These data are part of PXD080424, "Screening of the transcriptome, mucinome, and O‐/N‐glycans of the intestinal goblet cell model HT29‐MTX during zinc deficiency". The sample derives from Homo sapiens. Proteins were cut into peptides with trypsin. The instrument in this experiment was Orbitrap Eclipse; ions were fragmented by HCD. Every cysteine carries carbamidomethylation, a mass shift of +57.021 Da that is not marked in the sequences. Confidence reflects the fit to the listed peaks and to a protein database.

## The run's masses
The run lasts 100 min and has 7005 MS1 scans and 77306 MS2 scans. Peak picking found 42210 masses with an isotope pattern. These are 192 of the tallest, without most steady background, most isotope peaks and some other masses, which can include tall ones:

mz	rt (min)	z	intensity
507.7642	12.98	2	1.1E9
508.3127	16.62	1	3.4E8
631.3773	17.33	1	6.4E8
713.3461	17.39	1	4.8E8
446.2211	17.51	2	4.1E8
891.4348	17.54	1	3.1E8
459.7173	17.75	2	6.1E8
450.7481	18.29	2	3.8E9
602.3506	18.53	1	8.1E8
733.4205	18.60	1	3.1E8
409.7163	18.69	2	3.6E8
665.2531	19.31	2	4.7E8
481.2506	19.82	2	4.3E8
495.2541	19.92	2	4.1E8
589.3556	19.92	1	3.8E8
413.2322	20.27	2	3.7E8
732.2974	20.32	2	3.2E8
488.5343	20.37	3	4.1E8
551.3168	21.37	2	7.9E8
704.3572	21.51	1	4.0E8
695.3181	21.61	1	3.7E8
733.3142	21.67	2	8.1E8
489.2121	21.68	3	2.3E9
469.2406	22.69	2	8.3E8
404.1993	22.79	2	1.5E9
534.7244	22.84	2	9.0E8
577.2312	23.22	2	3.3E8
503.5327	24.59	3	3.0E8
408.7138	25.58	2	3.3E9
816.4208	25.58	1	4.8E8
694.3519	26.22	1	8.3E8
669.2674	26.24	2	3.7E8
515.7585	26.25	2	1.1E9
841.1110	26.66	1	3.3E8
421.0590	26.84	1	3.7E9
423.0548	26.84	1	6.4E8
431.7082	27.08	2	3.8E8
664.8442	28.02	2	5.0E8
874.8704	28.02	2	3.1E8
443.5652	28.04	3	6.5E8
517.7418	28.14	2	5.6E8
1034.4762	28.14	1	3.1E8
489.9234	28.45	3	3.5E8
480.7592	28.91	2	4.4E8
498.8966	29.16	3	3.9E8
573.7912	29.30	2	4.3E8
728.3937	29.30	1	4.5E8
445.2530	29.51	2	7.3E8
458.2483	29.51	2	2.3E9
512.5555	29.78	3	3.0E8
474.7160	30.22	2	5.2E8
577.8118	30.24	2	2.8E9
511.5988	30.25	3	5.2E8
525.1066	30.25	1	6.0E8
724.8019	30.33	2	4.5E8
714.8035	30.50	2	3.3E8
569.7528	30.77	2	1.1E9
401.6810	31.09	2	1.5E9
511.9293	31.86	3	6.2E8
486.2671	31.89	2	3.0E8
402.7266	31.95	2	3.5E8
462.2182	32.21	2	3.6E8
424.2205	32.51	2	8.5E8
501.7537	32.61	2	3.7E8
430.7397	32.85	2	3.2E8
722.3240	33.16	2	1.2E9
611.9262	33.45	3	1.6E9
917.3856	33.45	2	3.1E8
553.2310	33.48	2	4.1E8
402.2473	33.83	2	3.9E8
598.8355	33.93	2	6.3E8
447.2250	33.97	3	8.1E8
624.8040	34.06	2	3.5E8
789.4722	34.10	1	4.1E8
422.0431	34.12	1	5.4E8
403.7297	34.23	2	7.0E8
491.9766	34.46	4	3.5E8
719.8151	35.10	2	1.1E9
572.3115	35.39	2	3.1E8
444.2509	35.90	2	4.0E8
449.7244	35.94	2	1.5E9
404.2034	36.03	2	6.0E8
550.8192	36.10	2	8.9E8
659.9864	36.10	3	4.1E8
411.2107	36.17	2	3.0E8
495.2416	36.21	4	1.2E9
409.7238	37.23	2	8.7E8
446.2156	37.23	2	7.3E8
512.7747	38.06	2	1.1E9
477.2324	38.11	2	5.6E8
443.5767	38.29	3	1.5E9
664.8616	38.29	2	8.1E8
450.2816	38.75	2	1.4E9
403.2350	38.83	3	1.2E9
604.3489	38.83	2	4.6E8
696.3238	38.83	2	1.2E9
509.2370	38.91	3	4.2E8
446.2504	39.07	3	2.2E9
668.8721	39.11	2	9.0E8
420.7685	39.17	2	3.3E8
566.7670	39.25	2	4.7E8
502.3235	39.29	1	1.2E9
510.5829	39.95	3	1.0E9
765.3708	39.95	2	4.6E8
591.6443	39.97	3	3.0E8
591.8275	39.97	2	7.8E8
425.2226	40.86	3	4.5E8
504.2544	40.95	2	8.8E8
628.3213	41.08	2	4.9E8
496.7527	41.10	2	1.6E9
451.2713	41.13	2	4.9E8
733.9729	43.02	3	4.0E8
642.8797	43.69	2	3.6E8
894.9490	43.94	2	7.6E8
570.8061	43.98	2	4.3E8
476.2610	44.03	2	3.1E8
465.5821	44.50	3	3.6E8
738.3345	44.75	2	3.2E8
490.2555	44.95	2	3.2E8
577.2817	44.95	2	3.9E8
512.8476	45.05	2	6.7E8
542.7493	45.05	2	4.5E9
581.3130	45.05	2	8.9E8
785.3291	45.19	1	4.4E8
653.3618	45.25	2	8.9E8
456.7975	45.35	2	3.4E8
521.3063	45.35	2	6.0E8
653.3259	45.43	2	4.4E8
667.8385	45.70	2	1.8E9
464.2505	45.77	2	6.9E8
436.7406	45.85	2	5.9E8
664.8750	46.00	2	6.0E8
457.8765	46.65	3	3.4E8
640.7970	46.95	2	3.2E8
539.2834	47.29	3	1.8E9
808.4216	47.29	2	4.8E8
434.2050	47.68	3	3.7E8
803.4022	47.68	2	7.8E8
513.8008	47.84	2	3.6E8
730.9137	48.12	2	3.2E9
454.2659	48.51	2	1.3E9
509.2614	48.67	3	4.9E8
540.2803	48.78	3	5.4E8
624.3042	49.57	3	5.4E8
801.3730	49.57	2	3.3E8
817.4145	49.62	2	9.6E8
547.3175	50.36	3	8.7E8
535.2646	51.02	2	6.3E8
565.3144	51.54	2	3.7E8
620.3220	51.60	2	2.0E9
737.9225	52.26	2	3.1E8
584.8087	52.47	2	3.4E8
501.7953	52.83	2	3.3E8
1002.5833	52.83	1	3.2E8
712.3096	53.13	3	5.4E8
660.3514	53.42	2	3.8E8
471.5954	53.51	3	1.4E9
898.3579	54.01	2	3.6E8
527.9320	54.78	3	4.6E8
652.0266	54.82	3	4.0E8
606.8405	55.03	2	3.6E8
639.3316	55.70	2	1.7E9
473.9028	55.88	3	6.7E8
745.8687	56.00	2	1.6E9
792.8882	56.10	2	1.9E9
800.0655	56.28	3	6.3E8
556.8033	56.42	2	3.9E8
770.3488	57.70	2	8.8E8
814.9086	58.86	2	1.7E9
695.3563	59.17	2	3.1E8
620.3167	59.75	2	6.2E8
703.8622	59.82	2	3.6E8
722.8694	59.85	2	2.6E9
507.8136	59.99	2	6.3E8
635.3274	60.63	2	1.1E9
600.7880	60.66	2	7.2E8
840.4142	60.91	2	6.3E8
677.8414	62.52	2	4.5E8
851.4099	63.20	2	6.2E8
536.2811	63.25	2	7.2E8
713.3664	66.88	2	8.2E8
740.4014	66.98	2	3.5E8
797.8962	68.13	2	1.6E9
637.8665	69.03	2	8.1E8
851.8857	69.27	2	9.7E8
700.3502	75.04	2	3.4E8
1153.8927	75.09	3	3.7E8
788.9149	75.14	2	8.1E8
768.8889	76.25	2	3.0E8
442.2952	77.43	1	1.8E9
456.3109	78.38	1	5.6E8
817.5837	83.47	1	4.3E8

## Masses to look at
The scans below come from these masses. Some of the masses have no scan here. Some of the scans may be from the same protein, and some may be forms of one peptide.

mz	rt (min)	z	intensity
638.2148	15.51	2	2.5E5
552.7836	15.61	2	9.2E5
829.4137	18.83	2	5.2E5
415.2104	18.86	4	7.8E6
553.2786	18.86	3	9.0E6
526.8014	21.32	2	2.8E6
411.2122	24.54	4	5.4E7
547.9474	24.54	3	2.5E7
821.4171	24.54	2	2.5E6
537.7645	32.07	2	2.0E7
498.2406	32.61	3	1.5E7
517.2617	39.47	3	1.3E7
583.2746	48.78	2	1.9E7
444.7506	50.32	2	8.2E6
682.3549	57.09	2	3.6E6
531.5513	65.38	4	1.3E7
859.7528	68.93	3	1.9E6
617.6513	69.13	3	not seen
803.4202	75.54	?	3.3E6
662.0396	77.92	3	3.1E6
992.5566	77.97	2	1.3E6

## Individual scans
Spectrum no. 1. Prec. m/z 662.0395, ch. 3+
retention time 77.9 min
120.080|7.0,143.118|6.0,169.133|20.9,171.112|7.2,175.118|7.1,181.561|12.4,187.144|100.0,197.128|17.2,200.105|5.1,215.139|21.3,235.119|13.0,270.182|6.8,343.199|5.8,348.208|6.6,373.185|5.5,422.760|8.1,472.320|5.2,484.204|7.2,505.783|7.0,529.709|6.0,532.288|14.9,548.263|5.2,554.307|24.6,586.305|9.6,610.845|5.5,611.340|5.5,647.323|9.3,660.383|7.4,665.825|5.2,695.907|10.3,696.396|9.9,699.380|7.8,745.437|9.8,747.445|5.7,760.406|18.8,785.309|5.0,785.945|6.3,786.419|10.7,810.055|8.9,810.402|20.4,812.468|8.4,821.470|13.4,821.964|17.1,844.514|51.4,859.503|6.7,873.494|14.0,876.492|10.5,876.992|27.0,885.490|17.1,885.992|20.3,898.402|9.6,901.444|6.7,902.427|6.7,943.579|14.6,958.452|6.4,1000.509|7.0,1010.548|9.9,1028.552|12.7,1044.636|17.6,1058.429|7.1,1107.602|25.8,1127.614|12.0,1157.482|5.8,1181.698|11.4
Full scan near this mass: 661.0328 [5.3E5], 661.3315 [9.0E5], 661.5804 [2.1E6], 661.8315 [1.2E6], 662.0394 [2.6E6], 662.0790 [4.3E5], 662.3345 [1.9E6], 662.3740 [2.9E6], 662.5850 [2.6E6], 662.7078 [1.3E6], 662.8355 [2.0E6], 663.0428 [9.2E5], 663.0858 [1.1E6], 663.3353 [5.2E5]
Assigned peaks: [(175.118, "y1"), (472.320, "y4"), (747.445, "y6"), (844.514, "y7"), (422.760, "y7²⁺"), (943.579, "y8"), (1044.636, "y9"), (1181.698, "y10"), (785.945, "y13²⁺"), (821.470, "y14²⁺"), (885.490, "y15²⁺"), (215.139, "b2"), (343.199, "b3"), (812.468, "y14-H2O²⁺"), (876.492, "y15-H2O²⁺"), (876.992, "y15-NH3²⁺"), (197.128, "b2-H2O"), (786.419, "b7-NH3"), (187.144, "a2"), (200.105, "QA internal"), (120.080, "F immonium"), (885.992, "y15²⁺ iso1")]
Proposed peptides:
1. TLQALEFHTVPFQLLAR (high, 99%)
From: Galectin-3-binding protein (LGALS3BP, Q08380)
Probable co-eluting peptide: TCEEHQLCVVAVLPHILDTGAAGR [z=4] - y6 532.288, y10 1010.548, y11 1107.602, b9 1157.482

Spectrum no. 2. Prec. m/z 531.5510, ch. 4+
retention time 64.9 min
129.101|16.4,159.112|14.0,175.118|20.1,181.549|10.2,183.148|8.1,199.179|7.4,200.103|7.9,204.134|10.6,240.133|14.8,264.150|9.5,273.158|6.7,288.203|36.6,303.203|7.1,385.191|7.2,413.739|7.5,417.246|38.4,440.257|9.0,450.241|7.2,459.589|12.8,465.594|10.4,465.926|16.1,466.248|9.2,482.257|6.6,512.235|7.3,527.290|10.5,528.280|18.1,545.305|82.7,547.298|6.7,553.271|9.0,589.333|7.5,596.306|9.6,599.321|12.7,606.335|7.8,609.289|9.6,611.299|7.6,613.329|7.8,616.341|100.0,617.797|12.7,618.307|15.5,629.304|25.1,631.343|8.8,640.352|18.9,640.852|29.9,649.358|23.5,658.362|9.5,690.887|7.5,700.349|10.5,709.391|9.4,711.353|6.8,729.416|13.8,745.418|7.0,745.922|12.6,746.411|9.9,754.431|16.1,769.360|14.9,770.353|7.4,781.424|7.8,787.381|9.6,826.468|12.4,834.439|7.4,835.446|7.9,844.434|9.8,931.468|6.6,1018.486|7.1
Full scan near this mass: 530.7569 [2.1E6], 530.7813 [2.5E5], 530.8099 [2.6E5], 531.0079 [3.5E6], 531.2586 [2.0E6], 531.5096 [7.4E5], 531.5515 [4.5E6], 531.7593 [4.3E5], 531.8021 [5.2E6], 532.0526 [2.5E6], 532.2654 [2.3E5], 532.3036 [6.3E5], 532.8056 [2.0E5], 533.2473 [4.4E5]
Assigned peaks: [(175.118, "y1"), (288.203, "y2"), (417.246, "y3"), (545.305, "y4"), (273.158, "y4²⁺"), (616.341, "y5"), (729.416, "y6"), (826.468, "y7"), (413.739, "y7²⁺"), (547.298, "y14³⁺"), (613.329, "b5"), (649.358, "b11²⁺"), (465.594, "b12³⁺"), (754.431, "b13²⁺"), (528.280, "y4-NH3"), (264.150, "y4-H2O²⁺"), (599.321, "y5-NH3"), (690.887, "y12-NH3²⁺"), (240.133, "b2-NH3"), (596.306, "b5-NH3"), (709.391, "b6-NH3"), (640.352, "b11-H2O²⁺"), (640.852, "b11-NH3²⁺"), (745.418, "b13-H2O²⁺"), (745.922, "b13-NH3²⁺"), (781.424, "b14-NH3²⁺"), (527.290, "p-NH3⁴⁺"), (200.103, "AQ internal"), (465.926, "b12³⁺ iso1")]
Proposed peptides:
1. QKVQELQDKLSPLAQELR (high, 99%)
From: Apolipoprotein A-I (APOA1, P15497, Bos taurus), a common contaminant
Probable co-eluting peptide: HTFSGVASVESSSGEAFHVGK [z=4] - y2 204.134, y3 303.203, y4 440.257, b6 629.304, y6 658.362, y8 844.434, y9 931.468

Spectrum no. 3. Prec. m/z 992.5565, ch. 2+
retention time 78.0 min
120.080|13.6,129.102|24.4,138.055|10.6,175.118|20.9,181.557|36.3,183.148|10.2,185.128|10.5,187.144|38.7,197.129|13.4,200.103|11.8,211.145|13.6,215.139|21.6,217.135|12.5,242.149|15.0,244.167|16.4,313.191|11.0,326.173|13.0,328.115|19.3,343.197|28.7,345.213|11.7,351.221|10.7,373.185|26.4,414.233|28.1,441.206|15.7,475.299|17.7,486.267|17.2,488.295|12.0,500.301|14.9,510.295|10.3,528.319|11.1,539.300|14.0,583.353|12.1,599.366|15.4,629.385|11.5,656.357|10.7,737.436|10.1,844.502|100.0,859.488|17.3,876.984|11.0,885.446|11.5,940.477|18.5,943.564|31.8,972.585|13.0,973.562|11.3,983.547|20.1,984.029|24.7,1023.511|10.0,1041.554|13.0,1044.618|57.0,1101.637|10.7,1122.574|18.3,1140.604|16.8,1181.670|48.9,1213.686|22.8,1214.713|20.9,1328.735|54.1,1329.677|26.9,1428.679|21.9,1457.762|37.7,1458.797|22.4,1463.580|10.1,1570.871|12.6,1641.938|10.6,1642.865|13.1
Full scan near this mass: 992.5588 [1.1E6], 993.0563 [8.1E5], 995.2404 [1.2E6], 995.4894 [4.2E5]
The same neutral mass as scan 1, in a different charge state and at about the same time. Recurring here: that scan's b2, b3, y1, y7, y8 and y9.
Assigned peaks: [(175.118, "y1"), (844.502, "y7"), (943.564, "y8"), (1044.618, "y9"), (1181.670, "y10"), (1328.735, "y11"), (1457.762, "y12"), (1570.871, "y13"), (1641.938, "y14"), (215.139, "b2"), (343.197, "b3"), (414.233, "b4"), (656.357, "b6"), (940.477, "b8"), (1041.554, "b9"), (1140.604, "b10"), (583.353, "y5-NH3"), (876.984, "y15-NH3²⁺"), (197.129, "b2-H2O"), (326.173, "b3-NH3"), (510.295, "b5-NH3"), (1023.511, "b9-H2O"), (1122.574, "b10-H2O"), (187.144, "a2"), (983.547, "p-H2O²⁺"), (984.029, "p-NH3²⁺"), (185.128, "AL internal"), (200.103, "QA internal"), (242.149, "LQ internal"), (373.185, "PFQ internal"), (486.267, "PFQL internal"), (120.080, "F immonium")]
Proposed peptides:
1. TLQALEFHTVPFQLLAR (high, 99%)
From: Galectin-3-binding protein (LGALS3BP, Q08380)

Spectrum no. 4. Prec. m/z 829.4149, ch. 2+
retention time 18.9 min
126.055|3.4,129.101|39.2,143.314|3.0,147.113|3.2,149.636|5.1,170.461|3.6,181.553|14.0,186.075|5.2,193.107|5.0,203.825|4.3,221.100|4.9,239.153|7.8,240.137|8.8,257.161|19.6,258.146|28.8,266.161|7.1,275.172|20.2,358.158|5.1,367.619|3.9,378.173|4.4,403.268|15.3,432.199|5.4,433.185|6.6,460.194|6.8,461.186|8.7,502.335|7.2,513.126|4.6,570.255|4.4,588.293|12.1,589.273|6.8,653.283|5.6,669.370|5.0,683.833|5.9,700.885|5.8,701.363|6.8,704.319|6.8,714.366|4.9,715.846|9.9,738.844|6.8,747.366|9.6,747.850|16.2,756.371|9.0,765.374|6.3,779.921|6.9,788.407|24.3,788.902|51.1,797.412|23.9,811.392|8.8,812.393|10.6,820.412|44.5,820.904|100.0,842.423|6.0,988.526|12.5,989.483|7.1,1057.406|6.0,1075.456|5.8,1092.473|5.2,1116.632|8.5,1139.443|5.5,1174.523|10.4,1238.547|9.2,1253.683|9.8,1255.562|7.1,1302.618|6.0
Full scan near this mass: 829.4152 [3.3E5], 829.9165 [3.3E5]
Assigned peaks: [(147.113, "y1"), (275.172, "y2"), (403.268, "y3"), (502.335, "y4"), (988.526, "y8"), (1116.632, "y9"), (1253.683, "y10"), (765.374, "y12²⁺"), (1255.562, "b10"), (756.371, "b12²⁺"), (129.101, "y1-H2O"), (257.161, "y2-H2O"), (258.146, "y2-NH3"), (653.283, "b5-NH3"), (1238.547, "b10-NH3"), (747.366, "b12-H2O²⁺"), (747.850, "b12-NH3²⁺"), (797.412, "p-CH4SO²⁺"), (820.412, "p-H2O²⁺"), (820.904, "p-NH3²⁺"), (266.161, "HK internal"), (358.158, "DLE internal")]
Proposed peptides:
1. QEM(ox)HKDLEEVKQK (high, 99%)
From: Apolipoprotein A-I (APOA1, P15497, Bos taurus), a common contaminant

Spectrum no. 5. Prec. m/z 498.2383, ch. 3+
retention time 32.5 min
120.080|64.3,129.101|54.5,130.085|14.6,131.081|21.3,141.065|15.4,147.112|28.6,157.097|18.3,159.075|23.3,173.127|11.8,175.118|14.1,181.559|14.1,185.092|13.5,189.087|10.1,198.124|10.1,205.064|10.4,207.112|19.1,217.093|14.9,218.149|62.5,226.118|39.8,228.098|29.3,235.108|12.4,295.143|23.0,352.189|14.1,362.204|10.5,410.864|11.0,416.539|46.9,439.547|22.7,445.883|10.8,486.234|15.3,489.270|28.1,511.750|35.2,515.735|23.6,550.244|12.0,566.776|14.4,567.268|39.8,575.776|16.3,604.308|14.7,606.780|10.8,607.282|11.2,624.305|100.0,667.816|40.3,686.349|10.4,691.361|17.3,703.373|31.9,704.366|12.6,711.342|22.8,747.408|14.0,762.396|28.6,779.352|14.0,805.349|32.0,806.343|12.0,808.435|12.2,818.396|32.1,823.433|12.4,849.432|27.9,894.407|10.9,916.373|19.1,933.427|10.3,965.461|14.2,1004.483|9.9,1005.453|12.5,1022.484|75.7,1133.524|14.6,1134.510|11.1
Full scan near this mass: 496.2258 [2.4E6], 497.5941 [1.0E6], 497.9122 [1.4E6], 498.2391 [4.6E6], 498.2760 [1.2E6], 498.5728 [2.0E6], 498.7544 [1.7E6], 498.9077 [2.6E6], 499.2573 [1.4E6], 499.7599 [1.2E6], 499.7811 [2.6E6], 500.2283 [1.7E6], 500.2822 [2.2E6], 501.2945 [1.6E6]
Assigned peaks: [(147.112, "y1"), (218.149, "y2"), (489.270, "y4"), (604.308, "y5"), (703.373, "y6"), (352.189, "y6²⁺"), (818.396, "y7"), (965.461, "y8"), (1022.484, "y9"), (511.750, "y9²⁺"), (575.776, "y10²⁺"), (624.305, "y11²⁺"), (416.539, "y11³⁺"), (667.816, "y12²⁺"), (711.342, "y13²⁺"), (159.075, "b2"), (129.101, "y1-H2O"), (130.085, "y1-NH3"), (686.349, "y6-NH3"), (1004.483, "y9-H2O"), (1005.453, "y9-NH3"), (1133.524, "y10-NH3"), (566.776, "y10-H2O²⁺"), (567.268, "y10-NH3²⁺"), (141.065, "b2-H2O"), (228.098, "b3-H2O"), (131.081, "a2"), (157.097, "SP-CO internal"), (185.092, "SP internal"), (198.124, "PQ-CO internal"), (226.118, "PQ internal"), (120.080, "F immonium")]
Proposed peptides:
1. ASSPQGFDVDRDAK (high, 99%)
From: Annexin A13 (ANXA13, P27216)
Probable co-eluting peptide: FSATEVTNK [z=2] - b2 235.108, y3 362.204, y6 691.361, y7 762.396, y8 849.432

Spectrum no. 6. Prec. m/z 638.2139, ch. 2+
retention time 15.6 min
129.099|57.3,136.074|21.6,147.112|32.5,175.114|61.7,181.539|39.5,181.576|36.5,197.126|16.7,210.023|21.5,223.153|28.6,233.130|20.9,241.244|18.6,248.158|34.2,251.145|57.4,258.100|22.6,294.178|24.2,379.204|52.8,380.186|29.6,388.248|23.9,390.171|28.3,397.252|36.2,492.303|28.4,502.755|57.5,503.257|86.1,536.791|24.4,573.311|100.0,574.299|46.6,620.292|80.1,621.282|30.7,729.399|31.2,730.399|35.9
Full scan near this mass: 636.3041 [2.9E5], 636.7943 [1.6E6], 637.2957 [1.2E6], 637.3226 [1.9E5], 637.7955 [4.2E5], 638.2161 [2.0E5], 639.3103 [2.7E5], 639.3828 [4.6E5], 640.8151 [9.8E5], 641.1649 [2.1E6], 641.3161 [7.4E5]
Assigned peaks: none
Proposed peptides: not identified

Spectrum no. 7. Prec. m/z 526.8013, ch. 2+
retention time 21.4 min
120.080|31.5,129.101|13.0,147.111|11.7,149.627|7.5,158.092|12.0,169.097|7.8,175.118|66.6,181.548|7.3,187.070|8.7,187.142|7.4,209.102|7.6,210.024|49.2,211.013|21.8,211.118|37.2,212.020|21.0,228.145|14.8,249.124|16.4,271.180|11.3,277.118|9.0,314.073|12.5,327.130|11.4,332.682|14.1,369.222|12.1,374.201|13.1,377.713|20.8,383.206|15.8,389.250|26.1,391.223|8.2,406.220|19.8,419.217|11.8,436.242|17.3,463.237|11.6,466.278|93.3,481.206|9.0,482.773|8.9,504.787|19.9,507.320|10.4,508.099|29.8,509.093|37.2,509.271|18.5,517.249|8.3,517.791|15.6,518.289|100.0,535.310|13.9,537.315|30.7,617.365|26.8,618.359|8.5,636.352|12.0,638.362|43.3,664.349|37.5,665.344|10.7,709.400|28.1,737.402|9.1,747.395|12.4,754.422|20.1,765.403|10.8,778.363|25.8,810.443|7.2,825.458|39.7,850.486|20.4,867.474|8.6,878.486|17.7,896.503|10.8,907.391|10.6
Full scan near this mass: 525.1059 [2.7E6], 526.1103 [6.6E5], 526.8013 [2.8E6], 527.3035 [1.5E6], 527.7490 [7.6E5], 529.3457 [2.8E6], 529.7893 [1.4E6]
Assigned peaks: [(175.118, "y1"), (389.250, "y3"), (518.289, "y4"), (617.365, "y5"), (754.422, "y6"), (377.713, "y6²⁺"), (825.458, "y7"), (228.145, "b2"), (436.242, "b4"), (535.310, "b5"), (664.349, "b6"), (332.682, "b6²⁺"), (765.403, "b7"), (383.206, "b7²⁺"), (878.486, "b8"), (158.092, "y1-NH3"), (271.180, "y2-NH3"), (737.402, "y6-NH3"), (482.773, "y8-NH3²⁺"), (211.118, "b2-NH3"), (419.217, "b4-NH3"), (747.395, "b7-H2O"), (374.201, "b7-H2O²⁺"), (850.486, "a8"), (517.791, "p-H2O²⁺"), (209.102, "AH internal")]
Proposed peptides:
1. ARAHVETLR (high, 99%)
From: Apolipoprotein A-I (APOA1, P15497, Bos taurus), a common contaminant

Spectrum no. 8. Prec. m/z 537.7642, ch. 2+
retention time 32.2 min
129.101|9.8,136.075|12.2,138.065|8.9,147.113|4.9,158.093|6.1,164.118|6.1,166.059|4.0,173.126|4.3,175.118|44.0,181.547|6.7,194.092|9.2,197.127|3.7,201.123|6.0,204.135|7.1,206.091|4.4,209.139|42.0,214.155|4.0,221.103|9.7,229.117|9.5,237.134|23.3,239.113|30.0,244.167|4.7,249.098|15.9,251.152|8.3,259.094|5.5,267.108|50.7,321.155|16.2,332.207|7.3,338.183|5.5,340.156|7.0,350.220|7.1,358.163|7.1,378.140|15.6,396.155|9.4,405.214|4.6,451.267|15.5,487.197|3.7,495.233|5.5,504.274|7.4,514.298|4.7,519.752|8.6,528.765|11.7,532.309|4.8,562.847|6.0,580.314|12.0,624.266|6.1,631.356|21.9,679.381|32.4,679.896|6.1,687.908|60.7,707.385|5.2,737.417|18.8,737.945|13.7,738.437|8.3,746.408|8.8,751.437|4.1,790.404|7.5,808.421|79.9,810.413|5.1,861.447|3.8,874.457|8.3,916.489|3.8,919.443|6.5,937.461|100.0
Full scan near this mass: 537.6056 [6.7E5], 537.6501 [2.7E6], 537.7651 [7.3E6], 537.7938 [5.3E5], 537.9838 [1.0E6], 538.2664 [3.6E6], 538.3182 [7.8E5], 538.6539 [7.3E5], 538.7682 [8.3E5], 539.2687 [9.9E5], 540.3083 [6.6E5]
Assigned peaks: [(175.118, "y1"), (338.183, "y2"), (451.267, "y3"), (580.314, "y4"), (679.381, "y5"), (808.421, "y6"), (937.461, "y7"), (267.108, "b2"), (396.155, "b3"), (624.266, "b5"), (158.093, "y1-NH3"), (321.155, "y2-NH3"), (790.404, "y6-H2O"), (919.443, "y7-H2O"), (249.098, "b2-H2O"), (378.140, "b3-H2O"), (239.113, "a2"), (528.765, "p-H2O²⁺"), (201.123, "EV-CO internal"), (229.117, "EV internal"), (259.094, "EE internal"), (358.163, "EEV internal"), (136.075, "Y immonium")]
Proposed peptides:
1. HEEVEIYR (high, 99%)
From: Apolipoprotein A-I (APOA1, P15497, Bos taurus), a common contaminant

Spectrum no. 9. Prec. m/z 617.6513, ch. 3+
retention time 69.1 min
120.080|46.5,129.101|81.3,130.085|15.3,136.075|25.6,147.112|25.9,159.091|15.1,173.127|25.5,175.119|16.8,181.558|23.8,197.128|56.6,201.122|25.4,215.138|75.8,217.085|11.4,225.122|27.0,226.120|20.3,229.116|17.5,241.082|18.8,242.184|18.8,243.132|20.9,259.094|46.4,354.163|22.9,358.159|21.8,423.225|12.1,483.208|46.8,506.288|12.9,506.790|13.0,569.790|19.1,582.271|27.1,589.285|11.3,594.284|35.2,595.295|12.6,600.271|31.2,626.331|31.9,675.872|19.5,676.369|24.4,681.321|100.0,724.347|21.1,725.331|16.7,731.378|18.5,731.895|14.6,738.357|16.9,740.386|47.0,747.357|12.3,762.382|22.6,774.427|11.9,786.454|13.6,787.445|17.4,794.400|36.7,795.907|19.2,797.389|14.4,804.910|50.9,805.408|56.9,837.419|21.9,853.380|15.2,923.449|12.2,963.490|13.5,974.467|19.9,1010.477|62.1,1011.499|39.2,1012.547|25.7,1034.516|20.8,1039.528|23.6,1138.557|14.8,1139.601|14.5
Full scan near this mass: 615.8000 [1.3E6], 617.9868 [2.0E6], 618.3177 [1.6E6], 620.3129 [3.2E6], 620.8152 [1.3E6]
Assigned peaks: [(147.112, "y1"), (423.225, "y3"), (594.284, "y5"), (681.321, "y6"), (794.400, "y7"), (923.449, "y8"), (1010.477, "y9"), (1138.557, "y10"), (569.790, "y10²⁺"), (626.331, "y11²⁺"), (675.872, "y12²⁺"), (740.386, "y13²⁺"), (804.910, "y14²⁺"), (243.132, "b2"), (129.101, "y1-H2O"), (130.085, "y1-NH3"), (731.378, "y13-H2O²⁺"), (795.907, "y14-H2O²⁺"), (225.122, "b2-H2O"), (354.163, "b3-H2O"), (483.208, "b4-H2O"), (582.271, "b5-H2O"), (1039.528, "b9-H2O"), (215.138, "a2"), (173.127, "LS-CO internal"), (201.122, "LS internal"), (229.116, "EV internal"), (241.082, "EE-H2O internal"), (242.184, "LK internal"), (259.094, "EE internal"), (358.159, "EEV internal"), (120.080, "F immonium"), (676.369, "y12²⁺ iso1"), (805.408, "y14²⁺ iso1")]
Proposed peptides:
1. ELEEVLKSELSGNFEK (high, 99%)
From: Annexin A13 (ANXA13, P27216)

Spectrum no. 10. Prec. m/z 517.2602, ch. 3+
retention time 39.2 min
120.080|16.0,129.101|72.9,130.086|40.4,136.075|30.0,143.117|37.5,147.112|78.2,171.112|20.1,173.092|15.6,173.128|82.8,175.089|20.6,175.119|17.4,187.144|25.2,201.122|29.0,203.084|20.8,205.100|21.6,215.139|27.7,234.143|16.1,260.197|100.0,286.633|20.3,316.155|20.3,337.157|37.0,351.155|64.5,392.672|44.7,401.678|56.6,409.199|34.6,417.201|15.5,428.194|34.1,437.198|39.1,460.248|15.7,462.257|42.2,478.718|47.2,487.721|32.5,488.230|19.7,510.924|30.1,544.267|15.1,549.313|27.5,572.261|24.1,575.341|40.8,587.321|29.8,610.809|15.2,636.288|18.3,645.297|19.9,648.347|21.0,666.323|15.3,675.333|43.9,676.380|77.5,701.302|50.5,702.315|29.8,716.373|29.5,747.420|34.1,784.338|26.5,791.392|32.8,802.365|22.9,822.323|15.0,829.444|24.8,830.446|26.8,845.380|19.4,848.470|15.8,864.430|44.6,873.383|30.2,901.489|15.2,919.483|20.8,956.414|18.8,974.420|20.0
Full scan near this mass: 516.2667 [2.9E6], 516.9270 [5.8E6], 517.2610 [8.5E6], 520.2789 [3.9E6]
Assigned peaks: [(147.112, "y1"), (260.197, "y2"), (791.392, "y8"), (919.483, "y9"), (460.248, "y9²⁺"), (610.809, "y12²⁺"), (675.333, "y13²⁺"), (201.122, "b2"), (417.201, "b4"), (129.101, "y1-H2O"), (130.086, "y1-NH3"), (901.489, "y9-H2O"), (666.323, "y13-H2O²⁺"), (173.128, "a2")]
Proposed peptides:
1. SLESDVKGDTSGNLK (fairly high, 90%)
From: Annexin A13 (ANXA13, P27216)
Probable co-eluting peptide: HRDYETATLSDIK [z=3] - y4 462.257, b4 572.261, y5 575.341, b5 701.302, y7 747.420, y8 848.470, b7 873.383

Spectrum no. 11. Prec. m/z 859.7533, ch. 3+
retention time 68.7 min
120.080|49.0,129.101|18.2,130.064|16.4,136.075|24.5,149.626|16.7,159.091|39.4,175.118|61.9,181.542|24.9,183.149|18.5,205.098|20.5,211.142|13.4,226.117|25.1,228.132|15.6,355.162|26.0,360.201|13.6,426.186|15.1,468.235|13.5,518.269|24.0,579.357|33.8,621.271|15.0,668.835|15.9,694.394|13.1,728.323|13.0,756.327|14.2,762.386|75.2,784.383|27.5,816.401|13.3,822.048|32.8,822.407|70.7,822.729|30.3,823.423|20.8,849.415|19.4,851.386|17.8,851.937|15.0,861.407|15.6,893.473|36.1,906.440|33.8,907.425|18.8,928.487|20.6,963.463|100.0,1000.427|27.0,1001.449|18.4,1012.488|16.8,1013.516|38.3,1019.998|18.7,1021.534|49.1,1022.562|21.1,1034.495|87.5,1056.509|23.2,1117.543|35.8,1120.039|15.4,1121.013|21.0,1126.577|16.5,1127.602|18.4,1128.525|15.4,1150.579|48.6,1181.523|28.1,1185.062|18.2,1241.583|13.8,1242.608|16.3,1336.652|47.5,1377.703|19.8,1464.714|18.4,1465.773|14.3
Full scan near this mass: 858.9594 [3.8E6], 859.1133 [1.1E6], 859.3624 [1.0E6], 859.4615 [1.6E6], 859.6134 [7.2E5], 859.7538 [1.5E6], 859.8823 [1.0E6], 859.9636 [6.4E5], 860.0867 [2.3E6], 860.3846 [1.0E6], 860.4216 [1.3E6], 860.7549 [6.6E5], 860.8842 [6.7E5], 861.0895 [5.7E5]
Assigned peaks: [(175.118, "y1"), (579.357, "y4"), (694.394, "y5"), (893.473, "y7"), (1021.534, "y8"), (1150.579, "y9"), (1336.652, "y10"), (668.835, "y10²⁺"), (1464.714, "y11"), (1019.998, "y17²⁺"), (1120.039, "y19²⁺"), (822.048, "y21³⁺"), (211.142, "b2"), (468.235, "b4"), (1000.427, "b10"), (1241.583, "b12"), (183.149, "a2"), (355.162, "PQE internal"), (136.075, "Y immonium"), (159.091, "W immonium")]
Proposed peptides:
1. LPQEAGGMSELQWEQAQDYLKR (high, 99%)
From: Matrilysin (MMP7, P09237)

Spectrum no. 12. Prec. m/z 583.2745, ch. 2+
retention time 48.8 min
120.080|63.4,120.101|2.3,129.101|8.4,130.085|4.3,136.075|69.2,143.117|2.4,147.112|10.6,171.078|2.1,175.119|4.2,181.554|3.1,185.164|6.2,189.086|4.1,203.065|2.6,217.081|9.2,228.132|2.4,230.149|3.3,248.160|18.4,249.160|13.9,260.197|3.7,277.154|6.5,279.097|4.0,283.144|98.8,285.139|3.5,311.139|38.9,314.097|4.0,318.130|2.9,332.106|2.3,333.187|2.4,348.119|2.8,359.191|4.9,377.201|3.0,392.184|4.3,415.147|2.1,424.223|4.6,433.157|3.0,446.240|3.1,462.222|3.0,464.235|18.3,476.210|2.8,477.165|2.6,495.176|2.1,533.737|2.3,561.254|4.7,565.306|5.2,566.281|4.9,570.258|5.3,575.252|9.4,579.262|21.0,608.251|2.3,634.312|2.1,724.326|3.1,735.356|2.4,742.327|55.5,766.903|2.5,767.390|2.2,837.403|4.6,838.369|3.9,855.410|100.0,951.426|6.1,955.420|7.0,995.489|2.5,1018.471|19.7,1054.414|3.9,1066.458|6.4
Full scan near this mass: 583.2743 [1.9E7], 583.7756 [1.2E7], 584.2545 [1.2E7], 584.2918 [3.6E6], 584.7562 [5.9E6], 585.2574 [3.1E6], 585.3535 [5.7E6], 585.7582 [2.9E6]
Assigned peaks: [(147.112, "y1"), (248.160, "y2"), (377.201, "y3"), (464.235, "y4"), (579.262, "y5"), (742.327, "y6"), (855.410, "y7"), (1018.471, "y8"), (311.139, "b2"), (424.223, "b3"), (129.101, "y1-H2O"), (130.085, "y1-NH3"), (230.149, "y2-H2O"), (359.191, "y3-H2O"), (561.254, "y5-H2O"), (837.403, "y7-H2O"), (283.144, "a2"), (189.086, "SE-CO internal"), (203.065, "DS internal"), (217.081, "SE internal"), (249.160, "YL-CO internal"), (277.154, "YL internal"), (279.097, "YD internal"), (318.130, "SET internal"), (392.184, "LYD internal"), (433.157, "DSET internal"), (120.080, "F immonium"), (136.075, "Y immonium")]
Proposed peptides:
1. FYLYDSETK (high, 99%)
From: Matrilysin (MMP7, P09237)

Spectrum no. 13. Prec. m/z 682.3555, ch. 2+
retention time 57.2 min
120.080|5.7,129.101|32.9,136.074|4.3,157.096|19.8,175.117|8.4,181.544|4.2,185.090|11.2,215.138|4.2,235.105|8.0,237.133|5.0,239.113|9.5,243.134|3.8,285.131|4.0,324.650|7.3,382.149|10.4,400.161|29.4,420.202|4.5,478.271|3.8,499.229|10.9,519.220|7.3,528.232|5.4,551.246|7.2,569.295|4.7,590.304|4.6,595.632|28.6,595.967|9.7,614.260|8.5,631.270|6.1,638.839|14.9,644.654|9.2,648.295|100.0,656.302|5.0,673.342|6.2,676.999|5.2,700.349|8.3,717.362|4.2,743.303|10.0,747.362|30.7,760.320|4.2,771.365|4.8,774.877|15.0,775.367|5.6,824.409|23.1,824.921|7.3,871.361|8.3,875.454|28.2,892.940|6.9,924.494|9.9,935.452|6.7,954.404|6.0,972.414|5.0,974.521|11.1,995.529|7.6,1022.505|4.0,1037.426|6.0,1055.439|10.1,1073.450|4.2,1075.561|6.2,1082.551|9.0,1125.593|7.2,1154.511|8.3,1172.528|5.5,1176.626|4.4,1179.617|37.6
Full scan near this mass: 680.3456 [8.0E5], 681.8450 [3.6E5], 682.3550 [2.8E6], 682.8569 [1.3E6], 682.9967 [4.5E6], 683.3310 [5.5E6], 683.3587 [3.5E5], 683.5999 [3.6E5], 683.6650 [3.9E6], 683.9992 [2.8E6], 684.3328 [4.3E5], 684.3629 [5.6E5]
Assigned peaks: [(175.117, "y1"), (924.494, "y8"), (995.529, "y9"), (1082.551, "y10"), (1179.617, "y11"), (590.304, "y11²⁺"), (638.839, "y12²⁺"), (185.090, "b2"), (157.096, "a2"), (673.342, "p-H2O²⁺"), (136.074, "Y immonium")]
Proposed peptides:
1. SPPSAGYLVMVSR (high, 99%)
From: Chondroitin sulfate proteoglycan 4 (CSPG4, Q6UVK1)
Probable co-eluting peptide: DFHVDEQTTVKVPMMNR [z=3] - b3 400.161, y3 420.202, b4 499.229, y5 648.295, y6 747.362, y7 875.454, y8 974.521, b9 1073.450, y9 1075.561

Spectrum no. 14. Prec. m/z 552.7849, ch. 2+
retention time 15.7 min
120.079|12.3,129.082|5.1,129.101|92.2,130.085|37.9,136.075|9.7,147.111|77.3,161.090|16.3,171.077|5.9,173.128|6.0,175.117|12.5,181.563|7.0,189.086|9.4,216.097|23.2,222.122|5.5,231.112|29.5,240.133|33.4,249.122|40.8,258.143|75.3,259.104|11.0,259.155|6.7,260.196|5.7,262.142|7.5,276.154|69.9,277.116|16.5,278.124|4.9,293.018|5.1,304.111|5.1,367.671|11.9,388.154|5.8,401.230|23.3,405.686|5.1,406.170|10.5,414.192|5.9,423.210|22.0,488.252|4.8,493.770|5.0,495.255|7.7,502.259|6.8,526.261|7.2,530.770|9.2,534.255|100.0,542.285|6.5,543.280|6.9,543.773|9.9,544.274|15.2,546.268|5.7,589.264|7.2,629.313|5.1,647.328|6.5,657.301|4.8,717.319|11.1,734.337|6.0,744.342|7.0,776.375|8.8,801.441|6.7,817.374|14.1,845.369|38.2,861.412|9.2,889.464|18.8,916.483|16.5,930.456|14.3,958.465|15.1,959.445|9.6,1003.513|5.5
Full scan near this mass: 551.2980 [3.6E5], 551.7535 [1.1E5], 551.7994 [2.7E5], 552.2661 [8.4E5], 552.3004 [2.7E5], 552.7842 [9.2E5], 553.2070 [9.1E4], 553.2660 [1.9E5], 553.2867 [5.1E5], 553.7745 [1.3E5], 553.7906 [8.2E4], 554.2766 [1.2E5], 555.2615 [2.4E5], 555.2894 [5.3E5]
Assigned peaks: [(147.111, "y1"), (260.196, "y2"), (401.230, "y6²⁺"), (916.483, "y7"), (1003.513, "y8"), (502.259, "y8²⁺"), (189.086, "b2"), (304.111, "b3"), (589.264, "b5"), (717.319, "b6"), (845.369, "b7"), (958.465, "b8"), (129.101, "y1-H2O"), (130.085, "y1-NH3"), (171.077, "b2-H2O"), (161.090, "a2"), (817.374, "a7"), (930.456, "a8"), (543.773, "p-H2O²⁺"), (544.274, "p-NH3²⁺")]
Proposed peptides:
1. TSDERQQIK (high, 99%)
From: Annexin A13 (ANXA13, P27216)

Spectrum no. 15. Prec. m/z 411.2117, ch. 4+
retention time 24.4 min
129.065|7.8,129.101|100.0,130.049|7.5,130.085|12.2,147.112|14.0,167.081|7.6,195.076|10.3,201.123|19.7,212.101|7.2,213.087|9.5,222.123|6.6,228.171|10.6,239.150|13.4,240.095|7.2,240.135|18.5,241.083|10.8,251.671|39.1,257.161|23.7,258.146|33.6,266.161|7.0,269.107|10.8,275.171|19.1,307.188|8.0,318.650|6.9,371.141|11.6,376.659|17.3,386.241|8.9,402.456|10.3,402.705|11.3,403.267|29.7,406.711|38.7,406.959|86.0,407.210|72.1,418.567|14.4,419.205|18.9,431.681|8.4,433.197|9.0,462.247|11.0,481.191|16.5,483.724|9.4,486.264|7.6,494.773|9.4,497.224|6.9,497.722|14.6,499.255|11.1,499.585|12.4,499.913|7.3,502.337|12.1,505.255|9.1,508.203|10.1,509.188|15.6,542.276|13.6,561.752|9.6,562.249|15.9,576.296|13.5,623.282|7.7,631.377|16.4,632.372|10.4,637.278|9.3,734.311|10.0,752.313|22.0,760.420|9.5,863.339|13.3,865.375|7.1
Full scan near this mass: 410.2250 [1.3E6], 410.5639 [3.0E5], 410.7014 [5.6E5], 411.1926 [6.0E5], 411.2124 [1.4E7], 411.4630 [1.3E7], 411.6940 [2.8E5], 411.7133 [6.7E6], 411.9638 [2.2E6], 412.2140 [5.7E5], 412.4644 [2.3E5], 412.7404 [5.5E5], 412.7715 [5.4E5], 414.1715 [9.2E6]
Compared with scan 4, the neutral mass is about 16.00 Da lighter. Shared peaks include scan 4's y1, y2, y3 and y4.
Assigned peaks: [(147.112, "y1"), (275.171, "y2"), (403.267, "y3"), (502.337, "y4"), (251.671, "y4²⁺"), (631.377, "y5"), (760.420, "y6"), (494.773, "y8²⁺"), (418.567, "y10³⁺"), (462.247, "y11³⁺"), (129.101, "y1-H2O"), (130.085, "y1-NH3"), (257.161, "y2-H2O"), (258.146, "y2-NH3"), (386.241, "y3-NH3"), (307.188, "y5-H2O²⁺"), (240.095, "b2-H2O"), (241.083, "b2-NH3"), (371.141, "b3-H2O"), (508.203, "b4-H2O"), (637.278, "b5-NH3"), (318.650, "b5-H2O²⁺"), (376.659, "b6-NH3²⁺"), (433.197, "b7-NH3²⁺"), (497.224, "b8-H2O²⁺"), (497.722, "b8-NH3²⁺"), (561.752, "b9-H2O²⁺"), (406.711, "p-H2O⁴⁺"), (406.959, "p-NH3⁴⁺"), (228.171, "VK internal"), (266.161, "HK internal"), (269.107, "MH internal"), (407.210, "p-NH3⁴⁺ iso1")]
Proposed peptides:
1. QEMHKDLEEVKQK (high, 99%)
From: Apolipoprotein A-I (APOA1, P15497, Bos taurus), a common contaminant

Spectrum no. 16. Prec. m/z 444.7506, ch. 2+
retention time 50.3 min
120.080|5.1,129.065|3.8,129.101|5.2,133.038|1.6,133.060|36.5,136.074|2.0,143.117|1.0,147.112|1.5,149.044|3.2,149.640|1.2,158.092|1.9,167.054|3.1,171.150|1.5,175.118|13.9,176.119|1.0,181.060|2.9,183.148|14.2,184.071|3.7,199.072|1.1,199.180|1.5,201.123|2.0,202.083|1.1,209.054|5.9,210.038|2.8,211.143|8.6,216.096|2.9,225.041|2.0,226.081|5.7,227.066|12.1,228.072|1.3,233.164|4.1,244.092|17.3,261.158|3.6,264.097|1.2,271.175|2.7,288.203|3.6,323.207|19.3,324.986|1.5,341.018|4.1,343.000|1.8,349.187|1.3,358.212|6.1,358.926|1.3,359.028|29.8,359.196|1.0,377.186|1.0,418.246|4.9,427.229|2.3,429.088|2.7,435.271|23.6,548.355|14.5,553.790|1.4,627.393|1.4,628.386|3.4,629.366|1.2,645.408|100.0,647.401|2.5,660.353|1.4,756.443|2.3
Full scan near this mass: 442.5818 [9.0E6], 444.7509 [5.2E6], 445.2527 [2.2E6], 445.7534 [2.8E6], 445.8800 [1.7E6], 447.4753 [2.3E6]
Assigned peaks: [(175.118, "y1"), (288.203, "y2"), (435.271, "y3"), (548.355, "y4"), (645.408, "y5"), (323.207, "y5²⁺"), (244.092, "b2"), (158.092, "y1-NH3"), (271.175, "y2-NH3"), (418.246, "y3-NH3"), (628.386, "y5-NH3"), (756.443, "y6-NH3"), (226.081, "b2-H2O"), (227.066, "b2-NH3"), (216.096, "a2"), (183.148, "PI-CO internal"), (211.143, "PI internal"), (233.164, "IF-CO internal"), (261.158, "IF internal"), (358.212, "PIF internal"), (120.080, "F immonium"), (228.072, "b2-NH3 iso1")]
Proposed peptides:
1. DQPIFLR (high, 99%)
From: CMP-N-acetylneuraminate-beta-galactosamide-alpha-2,3-sialyltransferase 4 (ST3GAL4, Q11206)

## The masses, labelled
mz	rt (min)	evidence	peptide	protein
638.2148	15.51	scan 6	unknown	-
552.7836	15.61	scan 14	TSDERQQIK	ANXA13
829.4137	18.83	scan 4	QEM(ox)HKDLEEVKQK	APOA1 of Bos taurus, a contaminant
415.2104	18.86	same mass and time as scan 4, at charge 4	QEM(ox)HKDLEEVKQK	APOA1 of Bos taurus, a contaminant
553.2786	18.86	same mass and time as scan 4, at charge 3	QEM(ox)HKDLEEVKQK	APOA1 of Bos taurus, a contaminant
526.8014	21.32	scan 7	ARAHVETLR	APOA1 of Bos taurus, a contaminant
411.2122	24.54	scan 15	QEMHKDLEEVKQK	APOA1 of Bos taurus, a contaminant
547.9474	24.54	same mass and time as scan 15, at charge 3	QEMHKDLEEVKQK	APOA1 of Bos taurus, a contaminant
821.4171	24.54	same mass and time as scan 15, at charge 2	QEMHKDLEEVKQK	APOA1 of Bos taurus, a contaminant
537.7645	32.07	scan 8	HEEVEIYR	APOA1 of Bos taurus, a contaminant
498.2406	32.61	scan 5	ASSPQGFDVDRDAK	ANXA13
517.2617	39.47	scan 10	SLESDVKGDTSGNLK	ANXA13
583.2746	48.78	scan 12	FYLYDSETK	MMP7
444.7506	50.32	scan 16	DQPIFLR	ST3GAL4
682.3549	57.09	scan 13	SPPSAGYLVMVSR	CSPG4
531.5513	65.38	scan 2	QKVQELQDKLSPLAQELR	APOA1 of Bos taurus, a contaminant
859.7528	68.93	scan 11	LPQEAGGMSELQWEQAQDYLKR	MMP7
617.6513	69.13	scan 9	ELEEVLKSELSGNFEK	ANXA13
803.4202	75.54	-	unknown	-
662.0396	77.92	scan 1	TLQALEFHTVPFQLLAR	LGALS3BP
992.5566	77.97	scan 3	TLQALEFHTVPFQLLAR	LGALS3BP

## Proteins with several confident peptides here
- Scans 2, 4, 7, 8 and 15: 4 peptides of Apolipoprotein A-I (APOA1, P15497, Bos taurus), a common contaminant. These scans cover residues 107-119, 132-139, 155-172 and 175-183 of its 265 residues.
- Scans 5, 9, 10 and 14: 4 peptides of Annexin A13 (ANXA13, P27216). These scans cover residues 8-21, 45-53, 63-78 and 135-149 of its 316 residues.
- Scans 11 and 12: 2 peptides of Matrilysin (MMP7, P09237). These scans cover residues 20-50 of its 267 residues.